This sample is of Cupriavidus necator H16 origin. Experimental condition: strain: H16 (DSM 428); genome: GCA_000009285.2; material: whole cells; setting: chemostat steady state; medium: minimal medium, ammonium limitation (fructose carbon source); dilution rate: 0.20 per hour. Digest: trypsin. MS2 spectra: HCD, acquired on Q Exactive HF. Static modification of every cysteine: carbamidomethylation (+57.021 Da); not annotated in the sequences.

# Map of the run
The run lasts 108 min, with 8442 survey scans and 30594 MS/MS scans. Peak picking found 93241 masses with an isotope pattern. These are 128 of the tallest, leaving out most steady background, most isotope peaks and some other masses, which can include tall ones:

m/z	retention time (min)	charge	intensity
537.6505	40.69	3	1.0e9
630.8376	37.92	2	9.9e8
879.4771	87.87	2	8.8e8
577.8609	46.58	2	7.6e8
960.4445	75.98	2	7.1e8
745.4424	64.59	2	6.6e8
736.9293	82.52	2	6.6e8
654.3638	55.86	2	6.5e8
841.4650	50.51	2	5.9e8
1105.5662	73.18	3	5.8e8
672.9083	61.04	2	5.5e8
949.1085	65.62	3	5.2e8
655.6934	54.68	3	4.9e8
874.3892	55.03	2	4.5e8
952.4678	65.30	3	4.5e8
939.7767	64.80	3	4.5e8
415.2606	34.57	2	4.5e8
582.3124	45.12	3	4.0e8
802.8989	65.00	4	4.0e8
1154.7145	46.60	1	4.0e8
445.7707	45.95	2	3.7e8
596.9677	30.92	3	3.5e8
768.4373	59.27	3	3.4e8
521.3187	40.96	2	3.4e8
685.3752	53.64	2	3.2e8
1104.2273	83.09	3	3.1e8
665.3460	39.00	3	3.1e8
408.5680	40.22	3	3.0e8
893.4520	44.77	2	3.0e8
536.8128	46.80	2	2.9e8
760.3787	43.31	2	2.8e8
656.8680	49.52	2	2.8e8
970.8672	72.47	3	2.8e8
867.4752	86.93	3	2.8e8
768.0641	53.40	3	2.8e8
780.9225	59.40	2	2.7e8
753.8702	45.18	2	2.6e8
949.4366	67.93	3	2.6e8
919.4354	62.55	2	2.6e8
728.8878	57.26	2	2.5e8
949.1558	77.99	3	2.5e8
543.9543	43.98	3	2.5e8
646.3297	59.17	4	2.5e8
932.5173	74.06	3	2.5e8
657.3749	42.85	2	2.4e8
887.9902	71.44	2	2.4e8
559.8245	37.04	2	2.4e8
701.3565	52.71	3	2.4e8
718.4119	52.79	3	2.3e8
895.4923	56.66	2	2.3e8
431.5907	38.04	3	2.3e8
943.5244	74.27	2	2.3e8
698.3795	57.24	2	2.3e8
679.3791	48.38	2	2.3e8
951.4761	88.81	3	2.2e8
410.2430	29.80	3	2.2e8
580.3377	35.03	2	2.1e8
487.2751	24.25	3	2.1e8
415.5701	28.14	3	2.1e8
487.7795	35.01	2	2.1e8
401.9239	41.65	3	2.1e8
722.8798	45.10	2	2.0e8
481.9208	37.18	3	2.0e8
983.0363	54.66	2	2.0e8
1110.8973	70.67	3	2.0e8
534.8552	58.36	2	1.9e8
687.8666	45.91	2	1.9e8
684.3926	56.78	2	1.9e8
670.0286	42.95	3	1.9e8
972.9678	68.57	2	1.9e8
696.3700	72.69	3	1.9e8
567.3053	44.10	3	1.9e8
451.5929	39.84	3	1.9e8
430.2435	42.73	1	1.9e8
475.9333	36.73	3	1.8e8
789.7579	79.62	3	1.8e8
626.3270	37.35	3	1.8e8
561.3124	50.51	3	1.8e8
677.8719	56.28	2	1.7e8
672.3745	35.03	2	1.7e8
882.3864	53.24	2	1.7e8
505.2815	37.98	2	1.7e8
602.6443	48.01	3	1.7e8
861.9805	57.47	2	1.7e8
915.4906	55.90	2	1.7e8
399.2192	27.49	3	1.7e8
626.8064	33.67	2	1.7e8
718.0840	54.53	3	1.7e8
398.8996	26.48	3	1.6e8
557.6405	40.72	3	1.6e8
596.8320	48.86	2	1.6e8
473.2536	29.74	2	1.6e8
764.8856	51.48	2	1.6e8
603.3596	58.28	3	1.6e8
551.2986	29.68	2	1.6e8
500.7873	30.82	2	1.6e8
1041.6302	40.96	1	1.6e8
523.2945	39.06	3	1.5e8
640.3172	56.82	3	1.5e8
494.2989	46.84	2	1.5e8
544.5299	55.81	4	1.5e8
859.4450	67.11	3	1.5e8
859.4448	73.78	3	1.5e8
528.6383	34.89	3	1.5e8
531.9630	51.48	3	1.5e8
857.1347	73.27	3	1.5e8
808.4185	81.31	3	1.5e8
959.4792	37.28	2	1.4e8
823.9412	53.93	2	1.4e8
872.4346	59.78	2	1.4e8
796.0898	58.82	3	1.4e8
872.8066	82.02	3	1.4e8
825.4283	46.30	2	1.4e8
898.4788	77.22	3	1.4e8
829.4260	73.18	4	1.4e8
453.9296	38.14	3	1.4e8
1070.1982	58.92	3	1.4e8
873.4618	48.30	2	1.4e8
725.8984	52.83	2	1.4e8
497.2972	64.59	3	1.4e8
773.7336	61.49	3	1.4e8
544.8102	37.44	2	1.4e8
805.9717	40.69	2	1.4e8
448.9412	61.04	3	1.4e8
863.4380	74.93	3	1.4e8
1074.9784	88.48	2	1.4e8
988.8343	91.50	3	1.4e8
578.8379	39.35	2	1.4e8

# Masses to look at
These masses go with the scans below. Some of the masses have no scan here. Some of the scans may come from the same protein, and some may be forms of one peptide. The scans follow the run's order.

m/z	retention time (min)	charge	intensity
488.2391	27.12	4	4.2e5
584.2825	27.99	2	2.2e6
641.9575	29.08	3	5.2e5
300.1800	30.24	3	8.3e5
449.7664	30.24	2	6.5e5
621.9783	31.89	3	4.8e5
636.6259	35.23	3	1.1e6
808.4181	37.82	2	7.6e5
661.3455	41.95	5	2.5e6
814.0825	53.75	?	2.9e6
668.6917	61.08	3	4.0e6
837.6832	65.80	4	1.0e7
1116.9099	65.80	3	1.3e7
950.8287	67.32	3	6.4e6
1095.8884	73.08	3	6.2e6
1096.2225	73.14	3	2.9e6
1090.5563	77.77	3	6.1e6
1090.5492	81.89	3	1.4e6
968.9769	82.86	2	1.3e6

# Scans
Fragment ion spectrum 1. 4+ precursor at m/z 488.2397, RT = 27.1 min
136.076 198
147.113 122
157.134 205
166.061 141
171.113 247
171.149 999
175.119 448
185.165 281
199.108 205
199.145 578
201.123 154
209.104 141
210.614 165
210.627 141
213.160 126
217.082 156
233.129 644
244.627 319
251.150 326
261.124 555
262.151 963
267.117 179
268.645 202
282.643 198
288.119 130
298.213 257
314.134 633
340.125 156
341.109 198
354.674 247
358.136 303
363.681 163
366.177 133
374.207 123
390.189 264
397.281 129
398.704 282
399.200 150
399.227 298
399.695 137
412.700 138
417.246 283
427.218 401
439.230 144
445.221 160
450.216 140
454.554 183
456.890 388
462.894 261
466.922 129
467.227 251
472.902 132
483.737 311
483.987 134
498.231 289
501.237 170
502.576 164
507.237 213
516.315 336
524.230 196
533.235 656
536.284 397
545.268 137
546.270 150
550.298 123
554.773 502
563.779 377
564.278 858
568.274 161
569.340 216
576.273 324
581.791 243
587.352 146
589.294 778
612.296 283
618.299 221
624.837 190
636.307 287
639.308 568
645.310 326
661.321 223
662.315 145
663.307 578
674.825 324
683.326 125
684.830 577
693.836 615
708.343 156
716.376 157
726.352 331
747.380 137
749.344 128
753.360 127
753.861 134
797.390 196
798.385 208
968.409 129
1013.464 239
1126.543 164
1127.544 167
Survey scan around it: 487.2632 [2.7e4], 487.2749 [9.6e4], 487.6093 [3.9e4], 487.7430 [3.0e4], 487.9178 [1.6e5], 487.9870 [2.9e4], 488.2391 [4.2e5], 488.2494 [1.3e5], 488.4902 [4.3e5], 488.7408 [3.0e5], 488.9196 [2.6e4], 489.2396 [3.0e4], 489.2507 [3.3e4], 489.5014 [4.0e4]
Peak labels: 175.119 = y1 +R | 262.151 = y2 +S | 244.627 = y4 2+ +PE | 589.294 = y5 +T | 726.352 = y6 +H | 363.681 = y6 2+ | 797.390 = y7 +A | 399.200 = y7 2+ | 1013.464 = y9 +SE | 507.237 = y9 2+ | 1126.543 = y10 +L | 563.779 = y10 2+ | 645.310 = y11 2+ +Y | 693.836 = y12 2+ +P | 462.894 = y12 3+ | 546.270 = y14 3+ +IH | 618.299 = y16 3+ +TD | 199.108 = b2 +PT | 314.134 = b3 +D | 427.218 = b4 +I | 564.278 = b5 +H | 282.643 = b5 2+ | 412.700 = b7 2+ +PY | 454.554 = b12 3+ | 708.343 = y6-H2O | 354.674 = y6-H2O 2+ | 390.189 = y7-H2O 2+ | 498.231 = y9-H2O 2+ | 554.773 = y10-H2O 2+ | 636.307 = y11-H2O 2+ | 684.830 = y12-H2O 2+ | 753.360 = y13-H2O 2+ | 568.274 = b10-H2O 2+ | 171.113 = a2 | 399.227 = a4 | 536.284 = a5 | 483.737 = precursor-H2O 4+ | 483.987 = precursor-NH3 4+ | 201.123 = int LS | 209.104 = int AH | 217.082 = int TD | 233.129 = int PY-CO | 251.150 = int IH | 261.124 = int PY | 288.119 = int SEA | 366.177 = int DIH | 374.207 = int PYL | 467.227 = int TDIH | 661.321 = int PYLSEA | 136.076 = immonium Y | 753.861 = y13-H2O 2+ M+1 | 1127.544 = y10 M+1
Proposed peptides:
1. PTDIHPYLSEAHTPESR, firm, 99%

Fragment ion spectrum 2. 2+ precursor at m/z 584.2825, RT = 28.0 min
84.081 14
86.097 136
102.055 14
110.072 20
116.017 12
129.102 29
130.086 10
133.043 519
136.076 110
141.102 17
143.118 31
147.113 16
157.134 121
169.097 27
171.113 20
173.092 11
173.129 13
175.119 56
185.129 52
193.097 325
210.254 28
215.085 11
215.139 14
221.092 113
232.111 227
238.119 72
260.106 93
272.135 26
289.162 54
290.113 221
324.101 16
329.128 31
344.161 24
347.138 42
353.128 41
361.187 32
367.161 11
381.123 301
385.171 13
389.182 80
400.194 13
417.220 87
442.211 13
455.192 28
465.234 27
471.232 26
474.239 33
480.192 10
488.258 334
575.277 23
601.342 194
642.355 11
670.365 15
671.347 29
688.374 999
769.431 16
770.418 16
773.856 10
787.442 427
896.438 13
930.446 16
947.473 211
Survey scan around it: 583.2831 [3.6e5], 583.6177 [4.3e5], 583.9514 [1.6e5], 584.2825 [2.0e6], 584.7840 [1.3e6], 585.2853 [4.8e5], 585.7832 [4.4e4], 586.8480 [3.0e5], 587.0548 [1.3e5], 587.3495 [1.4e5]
Peak labels: 175.119 = y1 +R | 289.162 = y2 +N | 417.220 = y3 +Q | 488.258 = y4 +A | 601.342 = y5 +I | 688.374 = y6 +S | 787.442 = y7 +V | 947.473 = y8 +C | 474.239 = y8 2+ | 221.092 = b2 +GY | 381.123 = b3 +C | 480.192 = b4 +V | 272.135 = y2-NH3 | 400.194 = y3-NH3 | 471.232 = y4-NH3 | 670.365 = y6-H2O | 671.347 = y6-NH3 | 769.431 = y7-H2O | 770.418 = y7-NH3 | 930.446 = y8-NH3 | 465.234 = y8-H2O 2+ | 193.097 = a2 | 353.128 = a3 | 575.277 = precursor-H2O 2+ | 157.134 = int IA-CO | 185.129 = int IA | 232.111 = int CV-CO | 260.106 = int CV | 324.101 = int YC | 329.128 = int CVS-H2O | 347.138 = int CVS | 86.097 = immonium L/I | 133.043 = immonium C(cam) | 136.076 = immonium Y
Proposed peptides:
1. GYCVSIAQNR, firm, 99%

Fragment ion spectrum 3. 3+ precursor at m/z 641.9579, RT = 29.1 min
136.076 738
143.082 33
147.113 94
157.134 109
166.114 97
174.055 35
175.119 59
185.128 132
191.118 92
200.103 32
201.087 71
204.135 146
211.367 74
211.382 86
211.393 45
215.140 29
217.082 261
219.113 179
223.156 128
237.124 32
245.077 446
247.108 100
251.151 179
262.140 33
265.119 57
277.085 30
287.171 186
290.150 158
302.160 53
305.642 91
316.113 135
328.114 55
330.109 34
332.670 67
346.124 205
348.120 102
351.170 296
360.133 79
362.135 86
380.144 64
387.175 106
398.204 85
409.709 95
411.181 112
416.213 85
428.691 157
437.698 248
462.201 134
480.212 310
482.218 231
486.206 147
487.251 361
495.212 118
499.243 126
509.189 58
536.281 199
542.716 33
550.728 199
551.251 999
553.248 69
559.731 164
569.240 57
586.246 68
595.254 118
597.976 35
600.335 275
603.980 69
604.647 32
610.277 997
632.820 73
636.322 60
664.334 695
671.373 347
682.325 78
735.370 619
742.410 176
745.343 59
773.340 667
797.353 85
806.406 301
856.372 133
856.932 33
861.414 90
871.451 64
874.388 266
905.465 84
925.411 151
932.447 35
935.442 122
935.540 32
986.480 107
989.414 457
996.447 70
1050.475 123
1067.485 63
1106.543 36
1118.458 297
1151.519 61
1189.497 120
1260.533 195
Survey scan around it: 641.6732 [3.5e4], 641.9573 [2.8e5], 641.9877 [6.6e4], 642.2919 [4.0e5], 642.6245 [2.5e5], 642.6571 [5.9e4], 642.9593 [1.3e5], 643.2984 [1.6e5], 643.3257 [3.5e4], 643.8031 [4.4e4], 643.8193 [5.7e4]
Peak labels: 147.113 = y1 +K | 204.135 = y2 +G | 351.170 = y3 +M[Oxidation] | 480.212 = y4 +E | 551.251 = y5 +A | 664.334 = y6 +L | 332.670 = y6 2+ | 735.370 = y7 +A | 806.406 = y8 +A | 935.442 = y9 +E | 1050.475 = y10 +D | 1151.519 = y11 +T | 251.151 = b2 +HI | 411.181 = b3 +C | 482.218 = b4 +A | 610.277 = b5 +Q | 305.642 = b5 2+ | 773.340 = b6 +Y | 387.175 = b6 2+ | 874.388 = b7 +T | 437.698 = b7 2+ | 989.414 = b8 +D | 495.212 = b8 2+ | 1118.458 = b9 +E | 559.731 = b9 2+ | 1189.497 = b10 +A | 595.254 = b10 2+ | 1260.533 = b11 +A | 287.171 = y3-CH4SO | 416.213 = y4-CH4SO | 462.201 = y4-H2O | 487.251 = y5-CH4SO | 600.335 = y6-CH4SO | 671.373 = y7-CH4SO | 742.410 = y8-CH4SO | 871.451 = y9-CH4SO | 986.480 = y10-CH4SO | 856.372 = b7-H2O | 428.691 = b7-H2O 2+ | 486.206 = b8-H2O 2+ | 550.728 = b9-H2O 2+ | 586.246 = b10-H2O 2+ | 223.156 = a2 | 745.343 = a6 | 143.082 = int AA | 157.134 = int AL-CO | 185.128 = int AL | 200.103 = int AQ | 201.087 = int EA | 217.082 = int TD | 237.124 = int YT-CO | 245.077 = int DE | 247.108 = int YT-H2O | 265.119 = int YT | 277.085 = int EM[Oxidation] | 316.113 = int DEA | 328.114 = int TDE-H2O | 330.109 = int AEM[Oxidation]-H2O | 346.124 = int TDE | 348.120 = int AEM[Oxidation] | 360.133 = int CAQ | 362.135 = int YTD-H2O | 380.144 = int YTD | 509.189 = int YTDE | 136.076 = immonium Y
Proposed peptides:
1. HICAQYTDEAALAEM[Oxidation]GK, firm, 99%

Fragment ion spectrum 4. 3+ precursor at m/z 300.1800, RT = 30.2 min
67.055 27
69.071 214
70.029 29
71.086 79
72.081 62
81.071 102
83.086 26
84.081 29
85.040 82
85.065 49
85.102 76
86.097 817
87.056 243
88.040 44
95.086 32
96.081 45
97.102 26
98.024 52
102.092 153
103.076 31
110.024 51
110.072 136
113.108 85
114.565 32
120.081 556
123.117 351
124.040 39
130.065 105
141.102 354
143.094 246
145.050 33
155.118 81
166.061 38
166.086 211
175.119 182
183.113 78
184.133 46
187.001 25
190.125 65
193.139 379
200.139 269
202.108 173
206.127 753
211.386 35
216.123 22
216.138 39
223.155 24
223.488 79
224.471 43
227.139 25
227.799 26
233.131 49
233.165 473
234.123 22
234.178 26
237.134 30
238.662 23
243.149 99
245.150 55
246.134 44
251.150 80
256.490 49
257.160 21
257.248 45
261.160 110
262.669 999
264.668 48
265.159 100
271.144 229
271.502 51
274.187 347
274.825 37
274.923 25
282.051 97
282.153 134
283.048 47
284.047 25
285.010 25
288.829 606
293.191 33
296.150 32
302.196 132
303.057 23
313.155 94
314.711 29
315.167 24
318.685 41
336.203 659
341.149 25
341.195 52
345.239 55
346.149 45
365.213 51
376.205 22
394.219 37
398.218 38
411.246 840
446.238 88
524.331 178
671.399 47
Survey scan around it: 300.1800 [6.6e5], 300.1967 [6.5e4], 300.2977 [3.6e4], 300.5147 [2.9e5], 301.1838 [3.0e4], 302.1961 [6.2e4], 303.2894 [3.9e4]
Peak labels: 175.119 = y1 +R | 274.187 = y2 +V | 411.246 = y3 +H | 206.127 = y3 2+ | 524.331 = y4 +I | 262.669 = y4 2+ | 671.399 = y5 +F | 336.203 = y5 2+ | 224.471 = y5 3+ | 257.160 = y2-NH3 | 394.219 = y3-NH3 | 87.056 = a1 | 200.139 = a2 | 223.155 = int IH-CO | 233.165 = int IF-CO | 237.134 = int HV | 251.150 = int IH | 261.160 = int IF | 398.218 = int FIH | 72.081 = immonium V | 86.097 = immonium L/I | 110.072 = immonium H | 120.081 = immonium F
Proposed peptides:
1. NIFIHVR, firm, 99%

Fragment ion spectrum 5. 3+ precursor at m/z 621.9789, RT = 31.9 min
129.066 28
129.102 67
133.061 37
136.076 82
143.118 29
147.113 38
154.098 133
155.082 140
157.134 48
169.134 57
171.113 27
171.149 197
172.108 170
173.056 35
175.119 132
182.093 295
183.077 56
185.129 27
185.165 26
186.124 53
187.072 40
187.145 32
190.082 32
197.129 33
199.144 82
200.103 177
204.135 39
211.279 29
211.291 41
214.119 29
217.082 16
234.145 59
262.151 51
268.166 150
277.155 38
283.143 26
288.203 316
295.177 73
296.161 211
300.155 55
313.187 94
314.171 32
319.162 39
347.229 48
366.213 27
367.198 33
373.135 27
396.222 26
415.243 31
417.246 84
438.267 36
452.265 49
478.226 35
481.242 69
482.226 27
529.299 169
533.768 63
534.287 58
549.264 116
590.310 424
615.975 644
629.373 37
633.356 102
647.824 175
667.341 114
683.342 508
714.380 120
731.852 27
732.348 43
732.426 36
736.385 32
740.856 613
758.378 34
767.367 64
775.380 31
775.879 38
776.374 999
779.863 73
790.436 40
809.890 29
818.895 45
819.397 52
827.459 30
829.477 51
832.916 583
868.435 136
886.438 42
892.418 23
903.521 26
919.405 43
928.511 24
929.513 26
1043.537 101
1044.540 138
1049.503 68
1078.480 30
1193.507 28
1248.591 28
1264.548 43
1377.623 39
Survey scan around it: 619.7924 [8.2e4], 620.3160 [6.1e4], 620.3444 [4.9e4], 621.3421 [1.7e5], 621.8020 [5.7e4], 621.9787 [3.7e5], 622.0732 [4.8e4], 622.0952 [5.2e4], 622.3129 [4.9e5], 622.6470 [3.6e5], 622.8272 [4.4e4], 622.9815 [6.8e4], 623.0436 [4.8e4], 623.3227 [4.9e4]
Peak labels: 175.119 = y1 +R | 288.203 = y2 +I | 417.246 = y3 +E | 533.768 = y8 2+ | 590.310 = y9 2+ +I | 647.824 = y10 2+ +D | 683.342 = y11 2+ +A | 740.856 = y12 2+ +D | 776.374 = y13 2+ +A | 832.916 = y14 2+ +I | 868.435 = y15 2+ +A | 200.103 = b2 +QA | 313.187 = b3 +I | 758.378 = y6-NH3 | 886.438 = y7-NH3 | 1049.503 = y8-NH3 | 731.852 = y12-H2O 2+ | 732.348 = y12-NH3 2+ | 767.367 = y13-H2O 2+ | 182.093 = b2-H2O | 183.077 = b2-NH3 | 295.177 = b3-H2O | 296.161 = b3-NH3 | 366.213 = b4-H2O | 367.198 = b4-NH3 | 481.242 = b5-H2O | 482.226 = b5-NH3 | 779.863 = b14-H2O 2+ | 172.108 = a2 | 615.975 = precursor-H2O 3+ | 157.134 = int AI-CO | 185.129 = int AI | 187.072 = int AD | 277.155 = int IY | 300.155 = int IAD | 373.135 = int ADAD | 136.076 = immonium Y
Proposed peptides:
1. QAIADADIYQSRDEIR, firm, 99%

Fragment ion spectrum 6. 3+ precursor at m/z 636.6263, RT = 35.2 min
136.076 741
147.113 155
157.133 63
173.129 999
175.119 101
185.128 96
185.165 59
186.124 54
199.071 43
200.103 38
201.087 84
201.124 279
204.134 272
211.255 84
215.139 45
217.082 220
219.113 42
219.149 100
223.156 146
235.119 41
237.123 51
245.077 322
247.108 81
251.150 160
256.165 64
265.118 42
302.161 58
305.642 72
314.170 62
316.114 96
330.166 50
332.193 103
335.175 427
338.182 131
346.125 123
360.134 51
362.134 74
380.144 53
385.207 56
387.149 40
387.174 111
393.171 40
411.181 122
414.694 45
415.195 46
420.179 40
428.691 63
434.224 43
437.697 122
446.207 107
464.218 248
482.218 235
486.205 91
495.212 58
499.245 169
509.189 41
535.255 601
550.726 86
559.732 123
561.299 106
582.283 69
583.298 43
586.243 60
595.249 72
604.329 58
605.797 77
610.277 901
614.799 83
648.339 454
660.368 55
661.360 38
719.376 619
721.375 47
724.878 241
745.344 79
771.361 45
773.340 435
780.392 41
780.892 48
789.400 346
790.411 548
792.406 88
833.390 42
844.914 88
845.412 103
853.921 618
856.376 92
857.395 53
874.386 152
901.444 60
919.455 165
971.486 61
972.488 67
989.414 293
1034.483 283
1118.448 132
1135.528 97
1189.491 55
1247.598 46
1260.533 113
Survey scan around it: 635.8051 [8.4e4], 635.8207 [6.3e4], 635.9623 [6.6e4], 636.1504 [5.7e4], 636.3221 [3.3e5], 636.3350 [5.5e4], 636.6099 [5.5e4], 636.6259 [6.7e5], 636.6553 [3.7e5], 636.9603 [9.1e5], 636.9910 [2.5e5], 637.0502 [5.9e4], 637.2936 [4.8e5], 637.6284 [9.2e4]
Relative to scan 3, this peptide measures about 15.99 Da lighter. Recurring here: that scan's b8 2+, b9, b9 2+, b10, b10 2+, b11, y1 and y2. Moved by the same mass: scan 3's y3 to 335.175, y4 to 464.218, y5 to 535.255, y6 to 648.339, y7 to 719.376.
Peak labels: 147.113 = y1 +K | 204.134 = y2 +G | 335.175 = y3 +M | 464.218 = y4 +E | 535.255 = y5 +A | 648.339 = y6 +L | 719.376 = y7 +A | 790.411 = y8 +A | 919.455 = y9 +E | 1034.483 = y10 +D | 1135.528 = y11 +T | 251.150 = b2 +HI | 411.181 = b3 +C | 482.218 = b4 +A | 610.277 = b5 +Q | 305.642 = b5 2+ | 773.340 = b6 +Y | 387.174 = b6 2+ | 874.386 = b7 +T | 437.697 = b7 2+ | 989.414 = b8 +D | 495.212 = b8 2+ | 1118.448 = b9 +E | 559.732 = b9 2+ | 1189.491 = b10 +A | 595.249 = b10 2+ | 1260.533 = b11 +A | 186.124 = y2-H2O | 446.207 = y4-H2O | 901.444 = y9-H2O | 393.171 = b3-H2O | 856.376 = b7-H2O | 428.691 = b7-H2O 2+ | 486.205 = b8-H2O 2+ | 550.726 = b9-H2O 2+ | 586.243 = b10-H2O 2+ | 223.156 = a2 | 582.283 = a5 | 745.344 = a6 | 157.133 = int AL-CO | 185.128 = int AL | 199.071 = int TD-H2O | 200.103 = int AQ | 201.087 = int EA | 217.082 = int TD | 237.123 = int YT-CO | 245.077 = int DE | 247.108 = int YT-H2O | 256.165 = int AAL | 265.118 = int YT | 314.170 = int LAE | 316.114 = int DEA | 346.125 = int TDE | 360.134 = int CAQ | 362.134 = int YTD-H2O | 380.144 = int YTD | 385.207 = int EAAL | 387.149 = int DEAA | 509.189 = int YTDE | 136.076 = immonium Y
Proposed peptides:
1. HICAQYTDEAALAEMGK, firm, 99%
Likely also present: SLEEGARVEFEVTQGQK, 3+, precursor 636.32. Ions: 201.124 = b2 | 330.166 = b3 | 332.193 = y3 | 561.299 = y5 | 660.368 = y6 | 1247.598 = b11

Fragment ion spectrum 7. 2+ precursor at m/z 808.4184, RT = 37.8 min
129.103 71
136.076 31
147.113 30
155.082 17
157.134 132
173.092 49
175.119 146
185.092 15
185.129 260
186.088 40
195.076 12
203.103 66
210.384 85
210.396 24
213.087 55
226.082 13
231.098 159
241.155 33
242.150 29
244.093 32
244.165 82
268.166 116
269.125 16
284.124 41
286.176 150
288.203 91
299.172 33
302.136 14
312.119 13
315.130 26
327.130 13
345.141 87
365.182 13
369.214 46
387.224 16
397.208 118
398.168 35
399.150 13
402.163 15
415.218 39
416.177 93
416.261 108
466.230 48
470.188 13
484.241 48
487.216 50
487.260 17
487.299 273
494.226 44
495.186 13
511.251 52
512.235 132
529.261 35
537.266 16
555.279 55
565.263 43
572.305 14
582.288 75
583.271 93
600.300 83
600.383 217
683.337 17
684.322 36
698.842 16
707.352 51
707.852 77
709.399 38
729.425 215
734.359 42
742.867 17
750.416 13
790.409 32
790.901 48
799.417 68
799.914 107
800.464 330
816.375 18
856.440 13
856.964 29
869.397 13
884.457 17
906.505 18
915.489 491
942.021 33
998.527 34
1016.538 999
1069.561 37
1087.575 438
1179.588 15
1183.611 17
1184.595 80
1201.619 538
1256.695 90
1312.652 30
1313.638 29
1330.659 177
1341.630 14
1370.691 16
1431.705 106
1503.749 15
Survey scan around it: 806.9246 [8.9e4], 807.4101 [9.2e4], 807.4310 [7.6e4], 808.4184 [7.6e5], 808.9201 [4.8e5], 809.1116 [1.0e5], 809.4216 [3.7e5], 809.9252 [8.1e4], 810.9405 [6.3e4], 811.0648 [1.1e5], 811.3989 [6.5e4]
Peak labels: 175.119 = y1 +R | 288.203 = y2 +L | 416.261 = y3 +Q | 487.299 = y4 +A | 600.383 = y5 +I | 729.425 = y6 +E | 800.464 = y7 +A | 915.489 = y8 +D | 1016.538 = y9 +T | 1087.575 = y10 +A | 1201.619 = y11 +N | 1330.659 = y12 +E | 1431.705 = y13 +T | 185.129 = b2 +LA | 286.176 = b3 +T | 415.218 = b4 +E | 529.261 = b5 +N | 600.300 = b6 +A | 816.375 = b8 +TD | 998.527 = y9-H2O | 1069.561 = y10-H2O | 1183.611 = y11-H2O | 1184.595 = y11-NH3 | 1312.652 = y12-H2O | 1313.638 = y12-NH3 | 707.352 = y13-H2O 2+ | 707.852 = y13-NH3 2+ | 742.867 = y14-H2O 2+ | 268.166 = b3-H2O | 397.208 = b4-H2O | 511.251 = b5-H2O | 512.235 = b5-NH3 | 582.288 = b6-H2O | 583.271 = b6-NH3 | 683.337 = b7-H2O | 684.322 = b7-NH3 | 869.397 = b9-H2O | 157.134 = a2 | 387.224 = a4 | 572.305 = a6 | 799.417 = precursor-H2O 2+ | 155.082 = int AT-H2O | 173.092 = int AT | 186.088 = int NA | 203.103 = int TE-CO | 213.087 = int TE-H2O | 226.082 = int EN-H2O | 231.098 = int TE | 242.150 = int QL | 244.093 = int EN | 284.124 = int ATE-H2O | 302.136 = int ATE | 315.130 = int ENA | 327.130 = int TEN-H2O | 345.141 = int TEN | 402.163 = int NATD | 416.177 = int ATEN | 799.914 = precursor-H2O 2+ M+1
Proposed peptides:
1. LATENATDAEIAQLR, firm, 99%

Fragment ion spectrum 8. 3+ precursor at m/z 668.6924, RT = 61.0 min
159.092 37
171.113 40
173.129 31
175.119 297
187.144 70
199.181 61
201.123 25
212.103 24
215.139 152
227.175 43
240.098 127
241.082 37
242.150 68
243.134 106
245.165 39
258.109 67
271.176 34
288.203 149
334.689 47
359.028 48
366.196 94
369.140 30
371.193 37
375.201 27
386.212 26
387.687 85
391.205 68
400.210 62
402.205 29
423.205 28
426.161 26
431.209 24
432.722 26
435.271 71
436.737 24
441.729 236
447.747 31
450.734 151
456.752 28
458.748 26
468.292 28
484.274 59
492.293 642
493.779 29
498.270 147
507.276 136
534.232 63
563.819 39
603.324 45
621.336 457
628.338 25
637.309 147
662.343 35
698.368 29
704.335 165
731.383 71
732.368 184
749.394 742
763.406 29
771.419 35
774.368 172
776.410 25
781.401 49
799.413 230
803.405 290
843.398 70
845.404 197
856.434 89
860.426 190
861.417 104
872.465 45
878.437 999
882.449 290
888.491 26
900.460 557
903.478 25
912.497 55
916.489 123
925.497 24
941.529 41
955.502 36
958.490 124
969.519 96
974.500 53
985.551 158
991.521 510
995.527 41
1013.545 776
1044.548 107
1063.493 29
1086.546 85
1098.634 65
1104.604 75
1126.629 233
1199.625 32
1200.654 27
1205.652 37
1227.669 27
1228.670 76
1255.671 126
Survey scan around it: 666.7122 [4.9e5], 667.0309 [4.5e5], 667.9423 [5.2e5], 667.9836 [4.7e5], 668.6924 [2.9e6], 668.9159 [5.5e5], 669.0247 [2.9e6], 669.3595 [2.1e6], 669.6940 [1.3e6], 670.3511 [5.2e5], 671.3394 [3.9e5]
Peak labels: 175.119 = y1 +R | 288.203 = y2 +L | 435.271 = y3 +F | 492.293 = y4 +G | 621.336 = y5 +E | 749.394 = y6 +Q | 375.201 = y6 2+ | 878.437 = y7 +E | 991.521 = y8 +L | 1104.604 = y9 +L | 1205.652 = y10 +T | 603.324 = y10 2+ | 903.478 = y15 2+ | 468.292 = b4 | 334.689 = b6 2+ +EA | 799.413 = b7 +M | 400.210 = b7 2+ | 900.460 = b8 +T | 450.734 = b8 2+ | 1013.545 = b9 +L | 507.276 = b9 2+ | 1126.629 = b10 +L | 563.819 = b10 2+ | 1255.671 = b11 +E | 628.338 = b11 2+ | 271.176 = y2-NH3 | 731.383 = y6-H2O | 732.368 = y6-NH3 | 366.196 = y6-H2O 2+ | 860.426 = y7-H2O | 861.417 = y7-NH3 | 431.209 = y7-NH3 2+ | 974.500 = y8-NH3 | 781.401 = b7-H2O | 391.205 = b7-H2O 2+ | 882.449 = b8-H2O | 441.729 = b8-H2O 2+ | 995.527 = b9-H2O | 498.270 = b9-H2O 2+ | 171.113 = a2 | 771.419 = a7 | 872.465 = a8 | 985.551 = a9 | 1098.634 = a10 | 1227.669 = a11 | 187.144 = int TL-CO | 199.181 = int LL-CO | 215.139 = int TL | 227.175 = int LL | 240.098 = int EQ-H2O | 243.134 = int LE | 258.109 = int EQ | 371.193 = int LEQ | 484.274 = int LLEQ | 698.368 = int PIREAM
Proposed peptides:
1. TPIREAMTLLEQEGFLR, firm, 99%

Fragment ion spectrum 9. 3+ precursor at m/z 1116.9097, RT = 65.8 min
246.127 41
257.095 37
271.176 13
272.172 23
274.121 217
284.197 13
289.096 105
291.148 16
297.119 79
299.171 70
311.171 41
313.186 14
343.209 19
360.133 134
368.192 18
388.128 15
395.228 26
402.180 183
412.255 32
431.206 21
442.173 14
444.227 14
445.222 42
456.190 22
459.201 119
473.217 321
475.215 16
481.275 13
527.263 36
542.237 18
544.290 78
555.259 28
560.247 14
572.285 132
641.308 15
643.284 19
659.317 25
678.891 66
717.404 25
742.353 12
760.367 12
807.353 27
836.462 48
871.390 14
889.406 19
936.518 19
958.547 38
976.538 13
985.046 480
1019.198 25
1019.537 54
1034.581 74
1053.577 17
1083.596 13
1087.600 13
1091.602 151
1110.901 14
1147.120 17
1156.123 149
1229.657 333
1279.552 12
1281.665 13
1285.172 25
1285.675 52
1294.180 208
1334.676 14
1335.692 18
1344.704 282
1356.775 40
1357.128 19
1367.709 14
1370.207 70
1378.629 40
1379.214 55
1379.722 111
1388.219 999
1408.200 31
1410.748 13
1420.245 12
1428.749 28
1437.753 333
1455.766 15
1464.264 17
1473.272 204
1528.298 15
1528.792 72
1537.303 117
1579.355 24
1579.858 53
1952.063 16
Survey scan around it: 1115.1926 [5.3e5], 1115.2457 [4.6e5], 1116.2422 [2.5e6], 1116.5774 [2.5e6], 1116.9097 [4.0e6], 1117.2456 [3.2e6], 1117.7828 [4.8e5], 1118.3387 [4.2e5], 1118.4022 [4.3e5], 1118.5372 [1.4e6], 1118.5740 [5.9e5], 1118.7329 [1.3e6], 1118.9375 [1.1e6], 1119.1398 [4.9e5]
Peak labels: 272.172 = y2 +PR | 343.209 = y3 +A | 717.404 = y7 | 958.547 = y9 +QL | 1356.775 = y12 +RLE | 678.891 = y12 2+ | 836.462 = y15 2+ +SLD | 936.518 = y17 2+ +SL | 985.046 = y18 2+ +P | 1034.581 = y19 2+ +V | 1091.602 = y20 2+ +N | 1156.123 = y21 2+ +E | 1229.657 = y22 2+ +F | 1294.180 = y23 2+ +E | 1344.704 = y24 2+ +T | 1388.219 = y25 2+ +S | 1437.753 = y26 2+ +V | 1473.272 = y27 2+ +A | 1537.303 = y28 2+ +Q | 274.121 = b2 +LC | 402.180 = b3 +Q | 473.217 = b4 +A | 572.285 = b5 +V | 659.317 = b6 +S | 760.367 = b7 +T | 889.406 = b8 +E | 1279.552 = b11 +FEN | 1378.629 = b12 +V | 1952.063 = y18-NH3 | 976.538 = y18-NH3 2+ | 1147.120 = y21-H2O 2+ | 1285.172 = y23-H2O 2+ | 1285.675 = y23-NH3 2+ | 1335.692 = y24-H2O 2+ | 1379.214 = y25-H2O 2+ | 1428.749 = y26-H2O 2+ | 1464.264 = y27-H2O 2+ | 1528.298 = y28-H2O 2+ | 1528.792 = y28-NH3 2+ | 456.190 = b4-NH3 | 555.259 = b5-NH3 | 641.308 = b6-H2O | 742.353 = b7-H2O | 871.390 = b8-H2O | 246.127 = a2 | 445.222 = a4 | 544.290 = a5 | 289.096 = int CQ | 299.171 = int QAV | 311.171 = int NVP | 360.133 = int CQA | 459.201 = int CQAV | 1379.722 = y25-H2O 2+ M+1
Proposed peptides:
1. LCQAVSTEFENVPSLSLDRLEQLGAFVAPR picked at isotope +2, firm, 99%

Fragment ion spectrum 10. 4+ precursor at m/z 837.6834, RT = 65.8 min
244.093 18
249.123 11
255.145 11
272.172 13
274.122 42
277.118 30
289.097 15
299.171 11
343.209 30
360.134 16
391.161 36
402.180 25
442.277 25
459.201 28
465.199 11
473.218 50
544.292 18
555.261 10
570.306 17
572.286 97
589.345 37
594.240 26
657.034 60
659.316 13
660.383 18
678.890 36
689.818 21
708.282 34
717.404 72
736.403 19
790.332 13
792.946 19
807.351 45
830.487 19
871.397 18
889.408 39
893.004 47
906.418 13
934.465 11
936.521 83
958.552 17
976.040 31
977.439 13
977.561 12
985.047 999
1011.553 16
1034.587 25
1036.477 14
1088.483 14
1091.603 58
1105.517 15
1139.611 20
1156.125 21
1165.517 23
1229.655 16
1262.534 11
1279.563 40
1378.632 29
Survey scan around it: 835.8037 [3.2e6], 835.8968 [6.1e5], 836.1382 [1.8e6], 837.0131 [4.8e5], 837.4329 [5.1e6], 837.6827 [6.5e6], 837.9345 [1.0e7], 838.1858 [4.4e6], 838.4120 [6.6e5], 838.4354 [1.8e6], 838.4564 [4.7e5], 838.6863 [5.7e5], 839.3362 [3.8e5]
Peak labels: 272.172 = y2 +PR | 343.209 = y3 +A | 442.277 = y4 +V | 589.345 = y5 +F | 660.383 = y6 +A | 717.404 = y7 +G | 830.487 = y8 +L | 958.552 = y9 +Q | 678.890 = y12 2+ +RLE | 736.403 = y13 2+ +D | 792.946 = y14 2+ +L | 893.004 = y16 2+ +LS | 936.521 = y17 2+ +S | 985.047 = y18 2+ +P | 657.034 = y18 3+ | 1034.587 = y19 2+ +V | 1091.603 = y20 2+ +N | 1156.125 = y21 2+ +E | 1229.655 = y22 2+ +F | 274.122 = b2 +LC | 402.180 = b3 +Q | 473.218 = b4 +A | 572.286 = b5 +V | 659.316 = b6 +S | 889.408 = b8 +TE | 1036.477 = b9 +F | 1165.517 = b10 +E | 1279.563 = b11 +N | 1378.632 = b12 +V | 255.145 = y2-NH3 | 976.040 = y18-H2O 2+ | 555.261 = b5-NH3 | 871.397 = b8-H2O | 1262.534 = b11-NH3 | 544.292 = a5 | 244.093 = int EN | 249.123 = int EF-CO | 277.118 = int EF | 289.097 = int CQ | 299.171 = int QAV | 360.134 = int CQA | 391.161 = int FEN | 459.201 = int CQAV | 465.199 = int STEF
Proposed peptides:
1. LCQAVSTEFENVPSLSLDRLEQLGAFVAPR picked at isotope +1, firm, 99%

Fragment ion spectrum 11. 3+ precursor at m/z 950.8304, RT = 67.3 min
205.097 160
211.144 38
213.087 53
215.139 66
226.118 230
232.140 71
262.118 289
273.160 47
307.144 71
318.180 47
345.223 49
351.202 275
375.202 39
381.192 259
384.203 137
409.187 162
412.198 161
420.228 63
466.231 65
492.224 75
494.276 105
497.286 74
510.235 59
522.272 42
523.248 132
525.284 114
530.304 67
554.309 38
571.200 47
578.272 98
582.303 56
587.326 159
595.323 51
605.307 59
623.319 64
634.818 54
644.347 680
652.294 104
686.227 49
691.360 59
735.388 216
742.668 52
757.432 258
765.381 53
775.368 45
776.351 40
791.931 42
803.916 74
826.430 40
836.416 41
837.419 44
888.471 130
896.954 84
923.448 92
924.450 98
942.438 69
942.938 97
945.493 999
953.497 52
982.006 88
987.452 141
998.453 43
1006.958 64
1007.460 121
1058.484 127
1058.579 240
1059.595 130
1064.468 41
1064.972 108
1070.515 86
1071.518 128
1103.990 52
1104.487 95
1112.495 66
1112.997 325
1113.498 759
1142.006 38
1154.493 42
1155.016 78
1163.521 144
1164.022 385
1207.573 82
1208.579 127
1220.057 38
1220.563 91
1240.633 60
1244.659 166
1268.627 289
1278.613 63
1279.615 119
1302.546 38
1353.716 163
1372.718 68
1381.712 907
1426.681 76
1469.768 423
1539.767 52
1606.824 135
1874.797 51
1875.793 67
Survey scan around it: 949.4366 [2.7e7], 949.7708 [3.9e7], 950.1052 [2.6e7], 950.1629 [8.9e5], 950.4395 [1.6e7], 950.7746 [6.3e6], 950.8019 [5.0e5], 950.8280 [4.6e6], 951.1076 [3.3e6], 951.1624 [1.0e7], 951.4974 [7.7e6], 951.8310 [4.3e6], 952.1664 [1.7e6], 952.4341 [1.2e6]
Peak labels: 232.140 = y2 +GR | 345.223 = y3 +L | 530.304 = y5 +GQ | 587.326 = y6 +G | 644.347 = y7 +G | 757.432 = y8 +L | 888.471 = y9 +M | 945.493 = y10 +G | 1058.579 = y11 +L | 1244.659 = y12 +W | 1372.718 = y14 +GA | 1469.768 = y15 +P | 735.388 = y15 2+ | 791.931 = y16 2+ +L | 775.368 = b7 | 987.452 = b9 +PD | 1058.484 = b10 +A | 578.272 = b11 2+ +P | 1268.627 = b12 +I | 634.818 = b12 2+ | 1381.712 = b13 +L | 691.360 = b13 2+ | 1606.824 = b16 +PGA | 803.916 = b16 2+ | 896.954 = b17 2+ +W | 953.497 = b18 2+ +L | 982.006 = b19 2+ +G | 1240.633 = a12 | 1353.716 = a13 | 205.097 = int FG | 211.144 = int PI | 213.087 = int PD | 226.118 = int PGA | 412.198 = int PGAW | 525.284 = int PGAWL | 582.303 = int PGAWLG
Proposed peptides:
1. AEFGVDRPDAPILPGAWLGMLGGGQLGR, firm, 99%

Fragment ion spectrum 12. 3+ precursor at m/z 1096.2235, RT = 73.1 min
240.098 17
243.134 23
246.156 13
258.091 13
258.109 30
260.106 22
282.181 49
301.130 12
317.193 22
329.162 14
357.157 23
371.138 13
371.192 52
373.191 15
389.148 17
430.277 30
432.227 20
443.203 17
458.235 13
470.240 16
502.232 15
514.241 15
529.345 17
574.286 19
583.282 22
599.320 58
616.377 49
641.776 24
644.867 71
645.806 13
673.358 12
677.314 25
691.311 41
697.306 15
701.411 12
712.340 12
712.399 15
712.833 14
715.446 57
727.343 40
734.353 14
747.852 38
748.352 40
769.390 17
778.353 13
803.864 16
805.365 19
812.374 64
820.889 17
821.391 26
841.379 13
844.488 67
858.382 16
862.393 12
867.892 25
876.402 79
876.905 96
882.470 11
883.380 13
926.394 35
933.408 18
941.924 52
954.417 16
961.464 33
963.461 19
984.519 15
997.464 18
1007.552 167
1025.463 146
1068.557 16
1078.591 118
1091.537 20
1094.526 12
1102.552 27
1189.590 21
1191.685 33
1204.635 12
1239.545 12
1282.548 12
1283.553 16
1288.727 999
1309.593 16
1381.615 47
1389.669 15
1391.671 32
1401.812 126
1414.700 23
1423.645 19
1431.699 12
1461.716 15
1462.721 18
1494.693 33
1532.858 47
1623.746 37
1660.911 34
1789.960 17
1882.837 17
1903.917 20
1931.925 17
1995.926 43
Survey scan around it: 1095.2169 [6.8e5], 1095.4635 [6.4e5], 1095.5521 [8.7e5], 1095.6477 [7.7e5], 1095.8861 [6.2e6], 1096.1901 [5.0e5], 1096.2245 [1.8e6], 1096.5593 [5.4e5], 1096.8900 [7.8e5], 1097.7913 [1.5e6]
Peak labels: 246.156 = y2 +AR | 317.193 = y3 +A | 430.277 = y4 +L | 529.345 = y5 +V | 616.377 = y6 +S | 715.446 = y7 +V | 844.488 = y8 +E | 1007.552 = y9 +Y | 1078.591 = y10 +A | 1288.727 = y12 +PL | 644.867 = y12 2+ | 1401.812 = y13 +L | 701.411 = y13 2+ | 1532.858 = y14 +M | 1660.911 = y15 +Q | 1789.960 = y16 +E | 329.162 = b3 +AAW | 443.203 = b4 +N | 514.241 = b5 +A | 926.394 = b8 +M[Oxidation]QH | 1025.463 = b9 +V | 1282.548 = b11 +PC | 641.776 = b11 2+ | 1381.615 = b12 +V | 691.311 = b12 2+ | 1494.693 = b13 +L | 747.852 = b13 2+ | 1623.746 = b14 +E | 812.374 = b14 2+ | 876.402 = b15 2+ +Q | 1882.837 = b16 +M | 941.924 = b16 2+ | 1995.926 = b17 +L | 862.393 = b8-CH4SO | 961.464 = b9-CH4SO | 803.864 = b14-NH3 2+ | 867.892 = b15-NH3 2+ | 933.408 = b16-NH3 2+ | 1931.925 = b17-CH4SO | 1094.526 = b19-H2O 2+ | 997.464 = a9 | 240.098 = int EQ-H2O | 243.134 = int LE | 258.091 = int PC | 258.109 = int EQ | 260.106 = int CV | 282.181 = int PLA | 301.130 = int WN | 357.157 = int VPC | 371.138 = int EQM-H2O | 371.192 = int LEQ | 373.191 = int CVL | 389.148 = int EQM | 470.240 = int PCVL | 502.232 = int CVLE | 574.286 = int PLAYE | 673.358 = int PLAYEV | 727.343 = int PCVLEQ | 748.352 = b13 2+ M+1 | 876.905 = b15 2+ M+1 | 1283.553 = b11 M+1
Proposed peptides:
1. AAWNAM[Oxidation]QHVPCVLEQMLPLAYEVSVLAAR picked at isotope +3, firm, 99%

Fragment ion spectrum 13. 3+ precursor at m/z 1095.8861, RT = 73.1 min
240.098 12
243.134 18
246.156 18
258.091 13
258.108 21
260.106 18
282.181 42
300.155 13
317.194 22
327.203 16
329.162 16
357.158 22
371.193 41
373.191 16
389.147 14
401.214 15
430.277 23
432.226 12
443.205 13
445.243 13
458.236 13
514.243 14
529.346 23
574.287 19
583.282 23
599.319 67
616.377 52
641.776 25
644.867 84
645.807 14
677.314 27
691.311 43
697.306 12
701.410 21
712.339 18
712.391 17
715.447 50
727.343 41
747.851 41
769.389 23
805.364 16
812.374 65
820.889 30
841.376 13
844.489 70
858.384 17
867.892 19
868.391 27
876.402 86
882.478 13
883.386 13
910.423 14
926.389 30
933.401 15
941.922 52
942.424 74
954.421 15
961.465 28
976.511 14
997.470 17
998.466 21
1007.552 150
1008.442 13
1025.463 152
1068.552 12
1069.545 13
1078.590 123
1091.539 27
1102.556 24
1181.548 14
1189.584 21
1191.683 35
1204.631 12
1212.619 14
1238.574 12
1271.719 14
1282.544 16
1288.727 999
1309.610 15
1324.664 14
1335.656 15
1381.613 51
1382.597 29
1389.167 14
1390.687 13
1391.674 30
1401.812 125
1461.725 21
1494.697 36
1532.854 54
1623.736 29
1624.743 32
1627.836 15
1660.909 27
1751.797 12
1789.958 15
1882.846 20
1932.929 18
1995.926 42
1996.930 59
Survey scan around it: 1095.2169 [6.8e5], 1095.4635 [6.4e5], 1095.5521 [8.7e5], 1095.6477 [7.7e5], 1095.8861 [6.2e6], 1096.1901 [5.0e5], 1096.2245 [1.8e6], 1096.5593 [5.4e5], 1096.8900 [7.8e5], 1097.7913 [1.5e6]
Peak labels: 246.156 = y2 +AR | 317.194 = y3 +A | 430.277 = y4 +L | 529.346 = y5 +V | 616.377 = y6 +S | 715.447 = y7 +V | 844.489 = y8 +E | 1007.552 = y9 +Y | 1078.590 = y10 +A | 1191.683 = y11 +L | 1288.727 = y12 +P | 644.867 = y12 2+ | 1401.812 = y13 +L | 701.410 = y13 2+ | 1532.854 = y14 +M | 1660.909 = y15 +Q | 1789.958 = y16 +E | 329.162 = b3 +AAW | 443.205 = b4 +N | 514.243 = b5 +A | 926.389 = b8 +M[Oxidation]QH | 1025.463 = b9 +V | 1282.544 = b11 +PC | 641.776 = b11 2+ | 1381.613 = b12 +V | 691.311 = b12 2+ | 1494.697 = b13 +L | 747.851 = b13 2+ | 1623.736 = b14 +E | 812.374 = b14 2+ | 1751.797 = b15 +Q | 876.402 = b15 2+ | 1882.846 = b16 +M | 941.922 = b16 2+ | 1995.926 = b17 +L | 998.466 = b17 2+ | 961.465 = b9-CH4SO | 1008.442 = b9-NH3 | 867.892 = b15-NH3 2+ | 997.470 = a9 | 240.098 = int EQ-H2O | 243.134 = int LE | 258.091 = int PC | 258.108 = int EQ | 260.106 = int CV | 282.181 = int PLA | 357.158 = int VPC | 371.193 = int LEQ | 373.191 = int CVL | 389.147 = int EQM | 445.243 = int PLAY | 574.287 = int PLAYE | 727.343 = int PCVLEQ | 868.391 = b15-NH3 2+ M+1 | 942.424 = b16 2+ M+1 | 1624.743 = b14 M+1 | 1996.930 = b17 M+1
Proposed peptides:
1. AAWNAM[Oxidation]QHVPCVLEQMLPLAYEVSVLAAR picked at isotope +2, firm, 99%

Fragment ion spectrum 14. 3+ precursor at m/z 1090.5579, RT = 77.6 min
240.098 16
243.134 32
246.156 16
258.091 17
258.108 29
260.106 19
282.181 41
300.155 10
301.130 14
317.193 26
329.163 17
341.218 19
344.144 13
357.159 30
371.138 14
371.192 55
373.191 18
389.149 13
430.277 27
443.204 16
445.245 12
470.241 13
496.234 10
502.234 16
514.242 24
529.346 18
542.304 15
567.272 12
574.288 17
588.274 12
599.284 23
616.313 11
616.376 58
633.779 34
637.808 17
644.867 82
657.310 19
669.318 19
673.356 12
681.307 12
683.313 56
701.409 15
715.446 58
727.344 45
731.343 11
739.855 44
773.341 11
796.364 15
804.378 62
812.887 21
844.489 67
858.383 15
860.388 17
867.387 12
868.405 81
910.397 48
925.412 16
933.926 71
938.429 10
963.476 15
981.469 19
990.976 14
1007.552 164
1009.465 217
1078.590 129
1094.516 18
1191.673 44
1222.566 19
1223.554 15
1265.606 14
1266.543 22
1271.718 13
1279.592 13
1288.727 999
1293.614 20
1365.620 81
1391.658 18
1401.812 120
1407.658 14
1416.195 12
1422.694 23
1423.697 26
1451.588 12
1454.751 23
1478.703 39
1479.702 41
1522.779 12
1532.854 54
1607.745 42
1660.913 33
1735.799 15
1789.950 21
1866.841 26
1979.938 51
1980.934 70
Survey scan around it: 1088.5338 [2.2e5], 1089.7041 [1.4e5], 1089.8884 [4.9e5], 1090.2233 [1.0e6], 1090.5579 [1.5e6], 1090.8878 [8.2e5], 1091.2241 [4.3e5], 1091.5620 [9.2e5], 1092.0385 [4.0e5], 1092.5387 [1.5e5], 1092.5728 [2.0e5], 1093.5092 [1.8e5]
Peak labels: 246.156 = y2 +AR | 317.193 = y3 +A | 430.277 = y4 +L | 529.346 = y5 +V | 616.376 = y6 +S | 715.446 = y7 +V | 844.489 = y8 +E | 1007.552 = y9 +Y | 1078.590 = y10 +A | 1191.673 = y11 +L | 1288.727 = y12 +P | 644.867 = y12 2+ | 1401.812 = y13 +L | 701.409 = y13 2+ | 1532.854 = y14 +M | 1660.913 = y15 +Q | 1789.950 = y16 +E | 329.163 = b3 +AAW | 443.204 = b4 +N | 514.242 = b5 +A | 773.341 = b7 +MQ | 910.397 = b8 +H | 1009.465 = b9 +V | 1266.543 = b11 +PC | 633.779 = b11 2+ | 1365.620 = b12 +V | 683.313 = b12 2+ | 1478.703 = b13 +L | 739.855 = b13 2+ | 1607.745 = b14 +E | 804.378 = b14 2+ | 1735.799 = b15 +Q | 868.405 = b15 2+ | 1866.841 = b16 +M | 933.926 = b16 2+ | 1979.938 = b17 +L | 496.234 = b5-H2O | 731.343 = b13-NH3 2+ | 925.412 = b16-NH3 2+ | 981.469 = b17-H2O 2+ | 240.098 = int EQ-H2O | 243.134 = int LE | 258.091 = int PC | 258.108 = int EQ | 260.106 = int MQ | 282.181 = int PLA | 301.130 = int WN | 357.159 = int VPC | 371.138 = int EQM-H2O | 371.192 = int LEQ | 373.191 = int CVL | 389.149 = int EQM | 445.245 = int PLAY | 470.241 = int PCVL | 502.234 = int CVLE | 574.288 = int PLAYE | 599.284 = int PCVLE | 673.356 = int PLAYEV | 727.344 = int PCVLEQ | 1479.702 = b13 M+1 | 1980.934 = b17 M+1
Proposed peptides:
1. AAWNAMQHVPCVLEQMLPLAYEVSVLAAR picked at isotope +2, firm, 99%

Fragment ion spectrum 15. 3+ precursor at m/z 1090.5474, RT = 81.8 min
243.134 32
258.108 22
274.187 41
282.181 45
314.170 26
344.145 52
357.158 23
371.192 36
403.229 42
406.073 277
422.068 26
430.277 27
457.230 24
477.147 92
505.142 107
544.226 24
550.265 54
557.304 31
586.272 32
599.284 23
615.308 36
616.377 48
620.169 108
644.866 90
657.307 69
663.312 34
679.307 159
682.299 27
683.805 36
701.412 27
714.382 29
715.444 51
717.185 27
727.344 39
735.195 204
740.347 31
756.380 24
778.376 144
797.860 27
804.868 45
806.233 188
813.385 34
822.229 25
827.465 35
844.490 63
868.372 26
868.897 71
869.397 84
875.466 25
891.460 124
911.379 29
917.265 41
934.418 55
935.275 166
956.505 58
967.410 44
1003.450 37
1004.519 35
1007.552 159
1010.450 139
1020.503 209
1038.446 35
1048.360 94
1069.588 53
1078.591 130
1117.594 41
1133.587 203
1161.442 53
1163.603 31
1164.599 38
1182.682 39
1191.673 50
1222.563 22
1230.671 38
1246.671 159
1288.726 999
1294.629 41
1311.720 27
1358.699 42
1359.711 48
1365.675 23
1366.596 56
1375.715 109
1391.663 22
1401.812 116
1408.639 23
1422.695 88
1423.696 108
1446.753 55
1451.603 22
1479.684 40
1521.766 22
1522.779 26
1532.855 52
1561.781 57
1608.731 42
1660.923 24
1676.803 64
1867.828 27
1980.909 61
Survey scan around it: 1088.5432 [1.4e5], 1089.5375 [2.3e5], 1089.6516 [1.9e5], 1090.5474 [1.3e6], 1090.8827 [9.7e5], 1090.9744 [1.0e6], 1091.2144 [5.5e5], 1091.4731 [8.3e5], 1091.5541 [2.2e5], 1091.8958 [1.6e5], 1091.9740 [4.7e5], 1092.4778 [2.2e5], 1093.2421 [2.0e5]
Peak labels: 430.277 = y4 | 616.377 = y6 +SV | 715.444 = y7 +V | 844.490 = y8 +E | 1007.552 = y9 +Y | 1078.591 = y10 +A | 1191.673 = y11 +L | 1288.726 = y12 +P | 644.866 = y12 2+ | 1401.812 = y13 +L | 701.412 = y13 2+ | 1532.855 = y14 +M | 1660.923 = y15 +Q | 911.379 = b8 | 1010.450 = b9 +V | 1366.596 = b12 +PCV | 683.805 = b12 2+ | 1479.684 = b13 +L | 740.347 = b13 2+ | 1608.731 = b14 +E | 804.868 = b14 2+ | 868.897 = b15 2+ +Q | 1867.828 = b16 +M | 934.418 = b16 2+ | 1980.909 = b17 +L | 827.465 = y8-NH3 | 282.181 = int PLA | 357.158 = int VPC | 371.192 = int LEQ | 599.284 = int PCVLE | 727.344 = int PCVLEQ | 869.397 = b15 2+ M+1
Proposed peptides:
1. AAWN[Deamidated]AMQHVPCVLEQMLPLAYEVSVLAAR picked at isotope +1, good, 90%

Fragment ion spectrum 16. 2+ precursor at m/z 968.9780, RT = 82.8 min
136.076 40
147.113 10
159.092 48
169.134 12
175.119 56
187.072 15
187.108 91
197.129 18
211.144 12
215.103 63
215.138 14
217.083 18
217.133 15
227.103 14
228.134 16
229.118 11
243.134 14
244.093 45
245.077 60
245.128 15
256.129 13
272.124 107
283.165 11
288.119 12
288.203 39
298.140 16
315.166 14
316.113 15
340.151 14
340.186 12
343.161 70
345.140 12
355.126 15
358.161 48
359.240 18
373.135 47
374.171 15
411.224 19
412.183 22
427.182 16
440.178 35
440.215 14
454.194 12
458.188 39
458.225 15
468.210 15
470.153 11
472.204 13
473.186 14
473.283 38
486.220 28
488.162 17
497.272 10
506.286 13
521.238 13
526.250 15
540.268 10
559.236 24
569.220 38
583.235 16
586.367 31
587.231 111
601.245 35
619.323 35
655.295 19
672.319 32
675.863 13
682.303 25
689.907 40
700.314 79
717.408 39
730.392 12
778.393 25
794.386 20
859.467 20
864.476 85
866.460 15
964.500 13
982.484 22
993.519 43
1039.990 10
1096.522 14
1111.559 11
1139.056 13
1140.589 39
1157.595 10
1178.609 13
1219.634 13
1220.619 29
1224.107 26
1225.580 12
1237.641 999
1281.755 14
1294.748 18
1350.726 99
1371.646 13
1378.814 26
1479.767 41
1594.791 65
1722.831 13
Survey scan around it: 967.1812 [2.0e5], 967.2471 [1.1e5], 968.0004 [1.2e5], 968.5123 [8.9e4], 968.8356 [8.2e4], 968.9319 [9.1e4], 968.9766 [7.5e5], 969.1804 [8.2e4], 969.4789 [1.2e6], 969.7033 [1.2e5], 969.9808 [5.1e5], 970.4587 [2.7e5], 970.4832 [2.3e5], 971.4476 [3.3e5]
Peak labels: 175.119 = y1 +R | 288.203 = y2 +L | 359.240 = y3 +A | 473.283 = y4 +N | 586.367 = y5 +L | 717.408 = y6 +M | 864.476 = y7 +F | 993.519 = y8 +E | 1140.589 = y9 +F | 1237.641 = y10 +P | 619.323 = y10 2+ | 1350.726 = y11 +L | 675.863 = y11 2+ | 1479.767 = y12 +E | 1594.791 = y13 +D | 215.103 = b2 +DV | 272.124 = b3 +G | 343.161 = b4 +A | 458.188 = b5 +D | 587.231 = b6 +E | 700.314 = b7 +L | 1219.634 = y10-H2O | 1220.619 = y10-NH3 | 440.178 = b5-H2O | 569.220 = b6-H2O | 682.303 = b7-H2O | 187.108 = a2 | 315.166 = a4 | 559.236 = a6 | 672.319 = a7 | 187.072 = int AD | 211.144 = int LP | 215.138 = int EL-CO | 217.083 = int DE-CO | 217.133 = int PF-CO | 228.134 = int LN | 243.134 = int EL | 244.093 = int GAD | 245.077 = int DE | 245.128 = int PF | 316.113 = int ADE | 340.151 = int DEL-H2O | 340.186 = int ELP | 358.161 = int DEL | 373.135 = int GADE | 374.171 = int PFE | 521.238 = int PFEF
Proposed peptides:
1. DVGADELPFEFMLNALR, firm, 99%

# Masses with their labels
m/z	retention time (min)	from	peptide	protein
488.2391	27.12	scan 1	PTDIHPYLSEAHTPESR	purK
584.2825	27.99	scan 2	GYCVSIAQNR	purK
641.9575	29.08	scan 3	HICAQYTDEAALAEM[Oxidation]GK	purK
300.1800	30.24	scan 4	NIFIHVR	GntR family transcriptional regulator (Q0K0H1)
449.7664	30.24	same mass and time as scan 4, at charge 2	NIFIHVR	GntR family transcriptional regulator (Q0K0H1)
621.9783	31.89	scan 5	QAIADADIYQSRDEIR	GntR family transcriptional regulator (Q0K0H1)
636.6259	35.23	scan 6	HICAQYTDEAALAEMGK	purK
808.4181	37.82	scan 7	LATENATDAEIAQLR	GntR family transcriptional regulator (Q0K0H1)
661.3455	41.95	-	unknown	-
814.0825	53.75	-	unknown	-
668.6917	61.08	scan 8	TPIREAMTLLEQEGFLR	GntR family transcriptional regulator (Q0K0H1)
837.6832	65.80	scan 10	LCQAVSTEFENVPSLSLDRLEQLGAFVAPR picked at isotope +1	purK
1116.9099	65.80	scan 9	LCQAVSTEFENVPSLSLDRLEQLGAFVAPR picked at isotope +2	purK
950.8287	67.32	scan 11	AEFGVDRPDAPILPGAWLGMLGGGQLGR	purK
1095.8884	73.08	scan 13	AAWNAM[Oxidation]QHVPCVLEQMLPLAYEVSVLAAR picked at isotope +2	purK
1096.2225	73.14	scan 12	AAWNAM[Oxidation]QHVPCVLEQMLPLAYEVSVLAAR picked at isotope +3	purK
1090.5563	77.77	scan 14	AAWNAMQHVPCVLEQMLPLAYEVSVLAAR picked at isotope +2	purK
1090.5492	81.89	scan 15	AAWN[Deamidated]AMQHVPCVLEQMLPLAYEVSVLAAR picked at isotope +1	purK
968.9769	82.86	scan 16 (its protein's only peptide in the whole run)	DVGADELPFEFMLNALR	Heme chaperone HemW (A0AAE6DG06) (rests on one peptide)

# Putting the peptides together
- Scans 1, 2, 3, 6, 9, 10, 11, 12, 13, 14 and 15: 6 peptides of N5-carboxyaminoimidazole ribonucleotide synthase (purK, Q0KE51). These scans cover residues 2-46, 77-133 and 198-226 of its 414 residues.
- Scans 4, 5, 7 and 8: 4 peptides of GntR family transcriptional regulator (H16_B1718, Q0K0H1). These scans cover residues 37-52, 67-83, 117-131 and 175-181 of its 239 residues.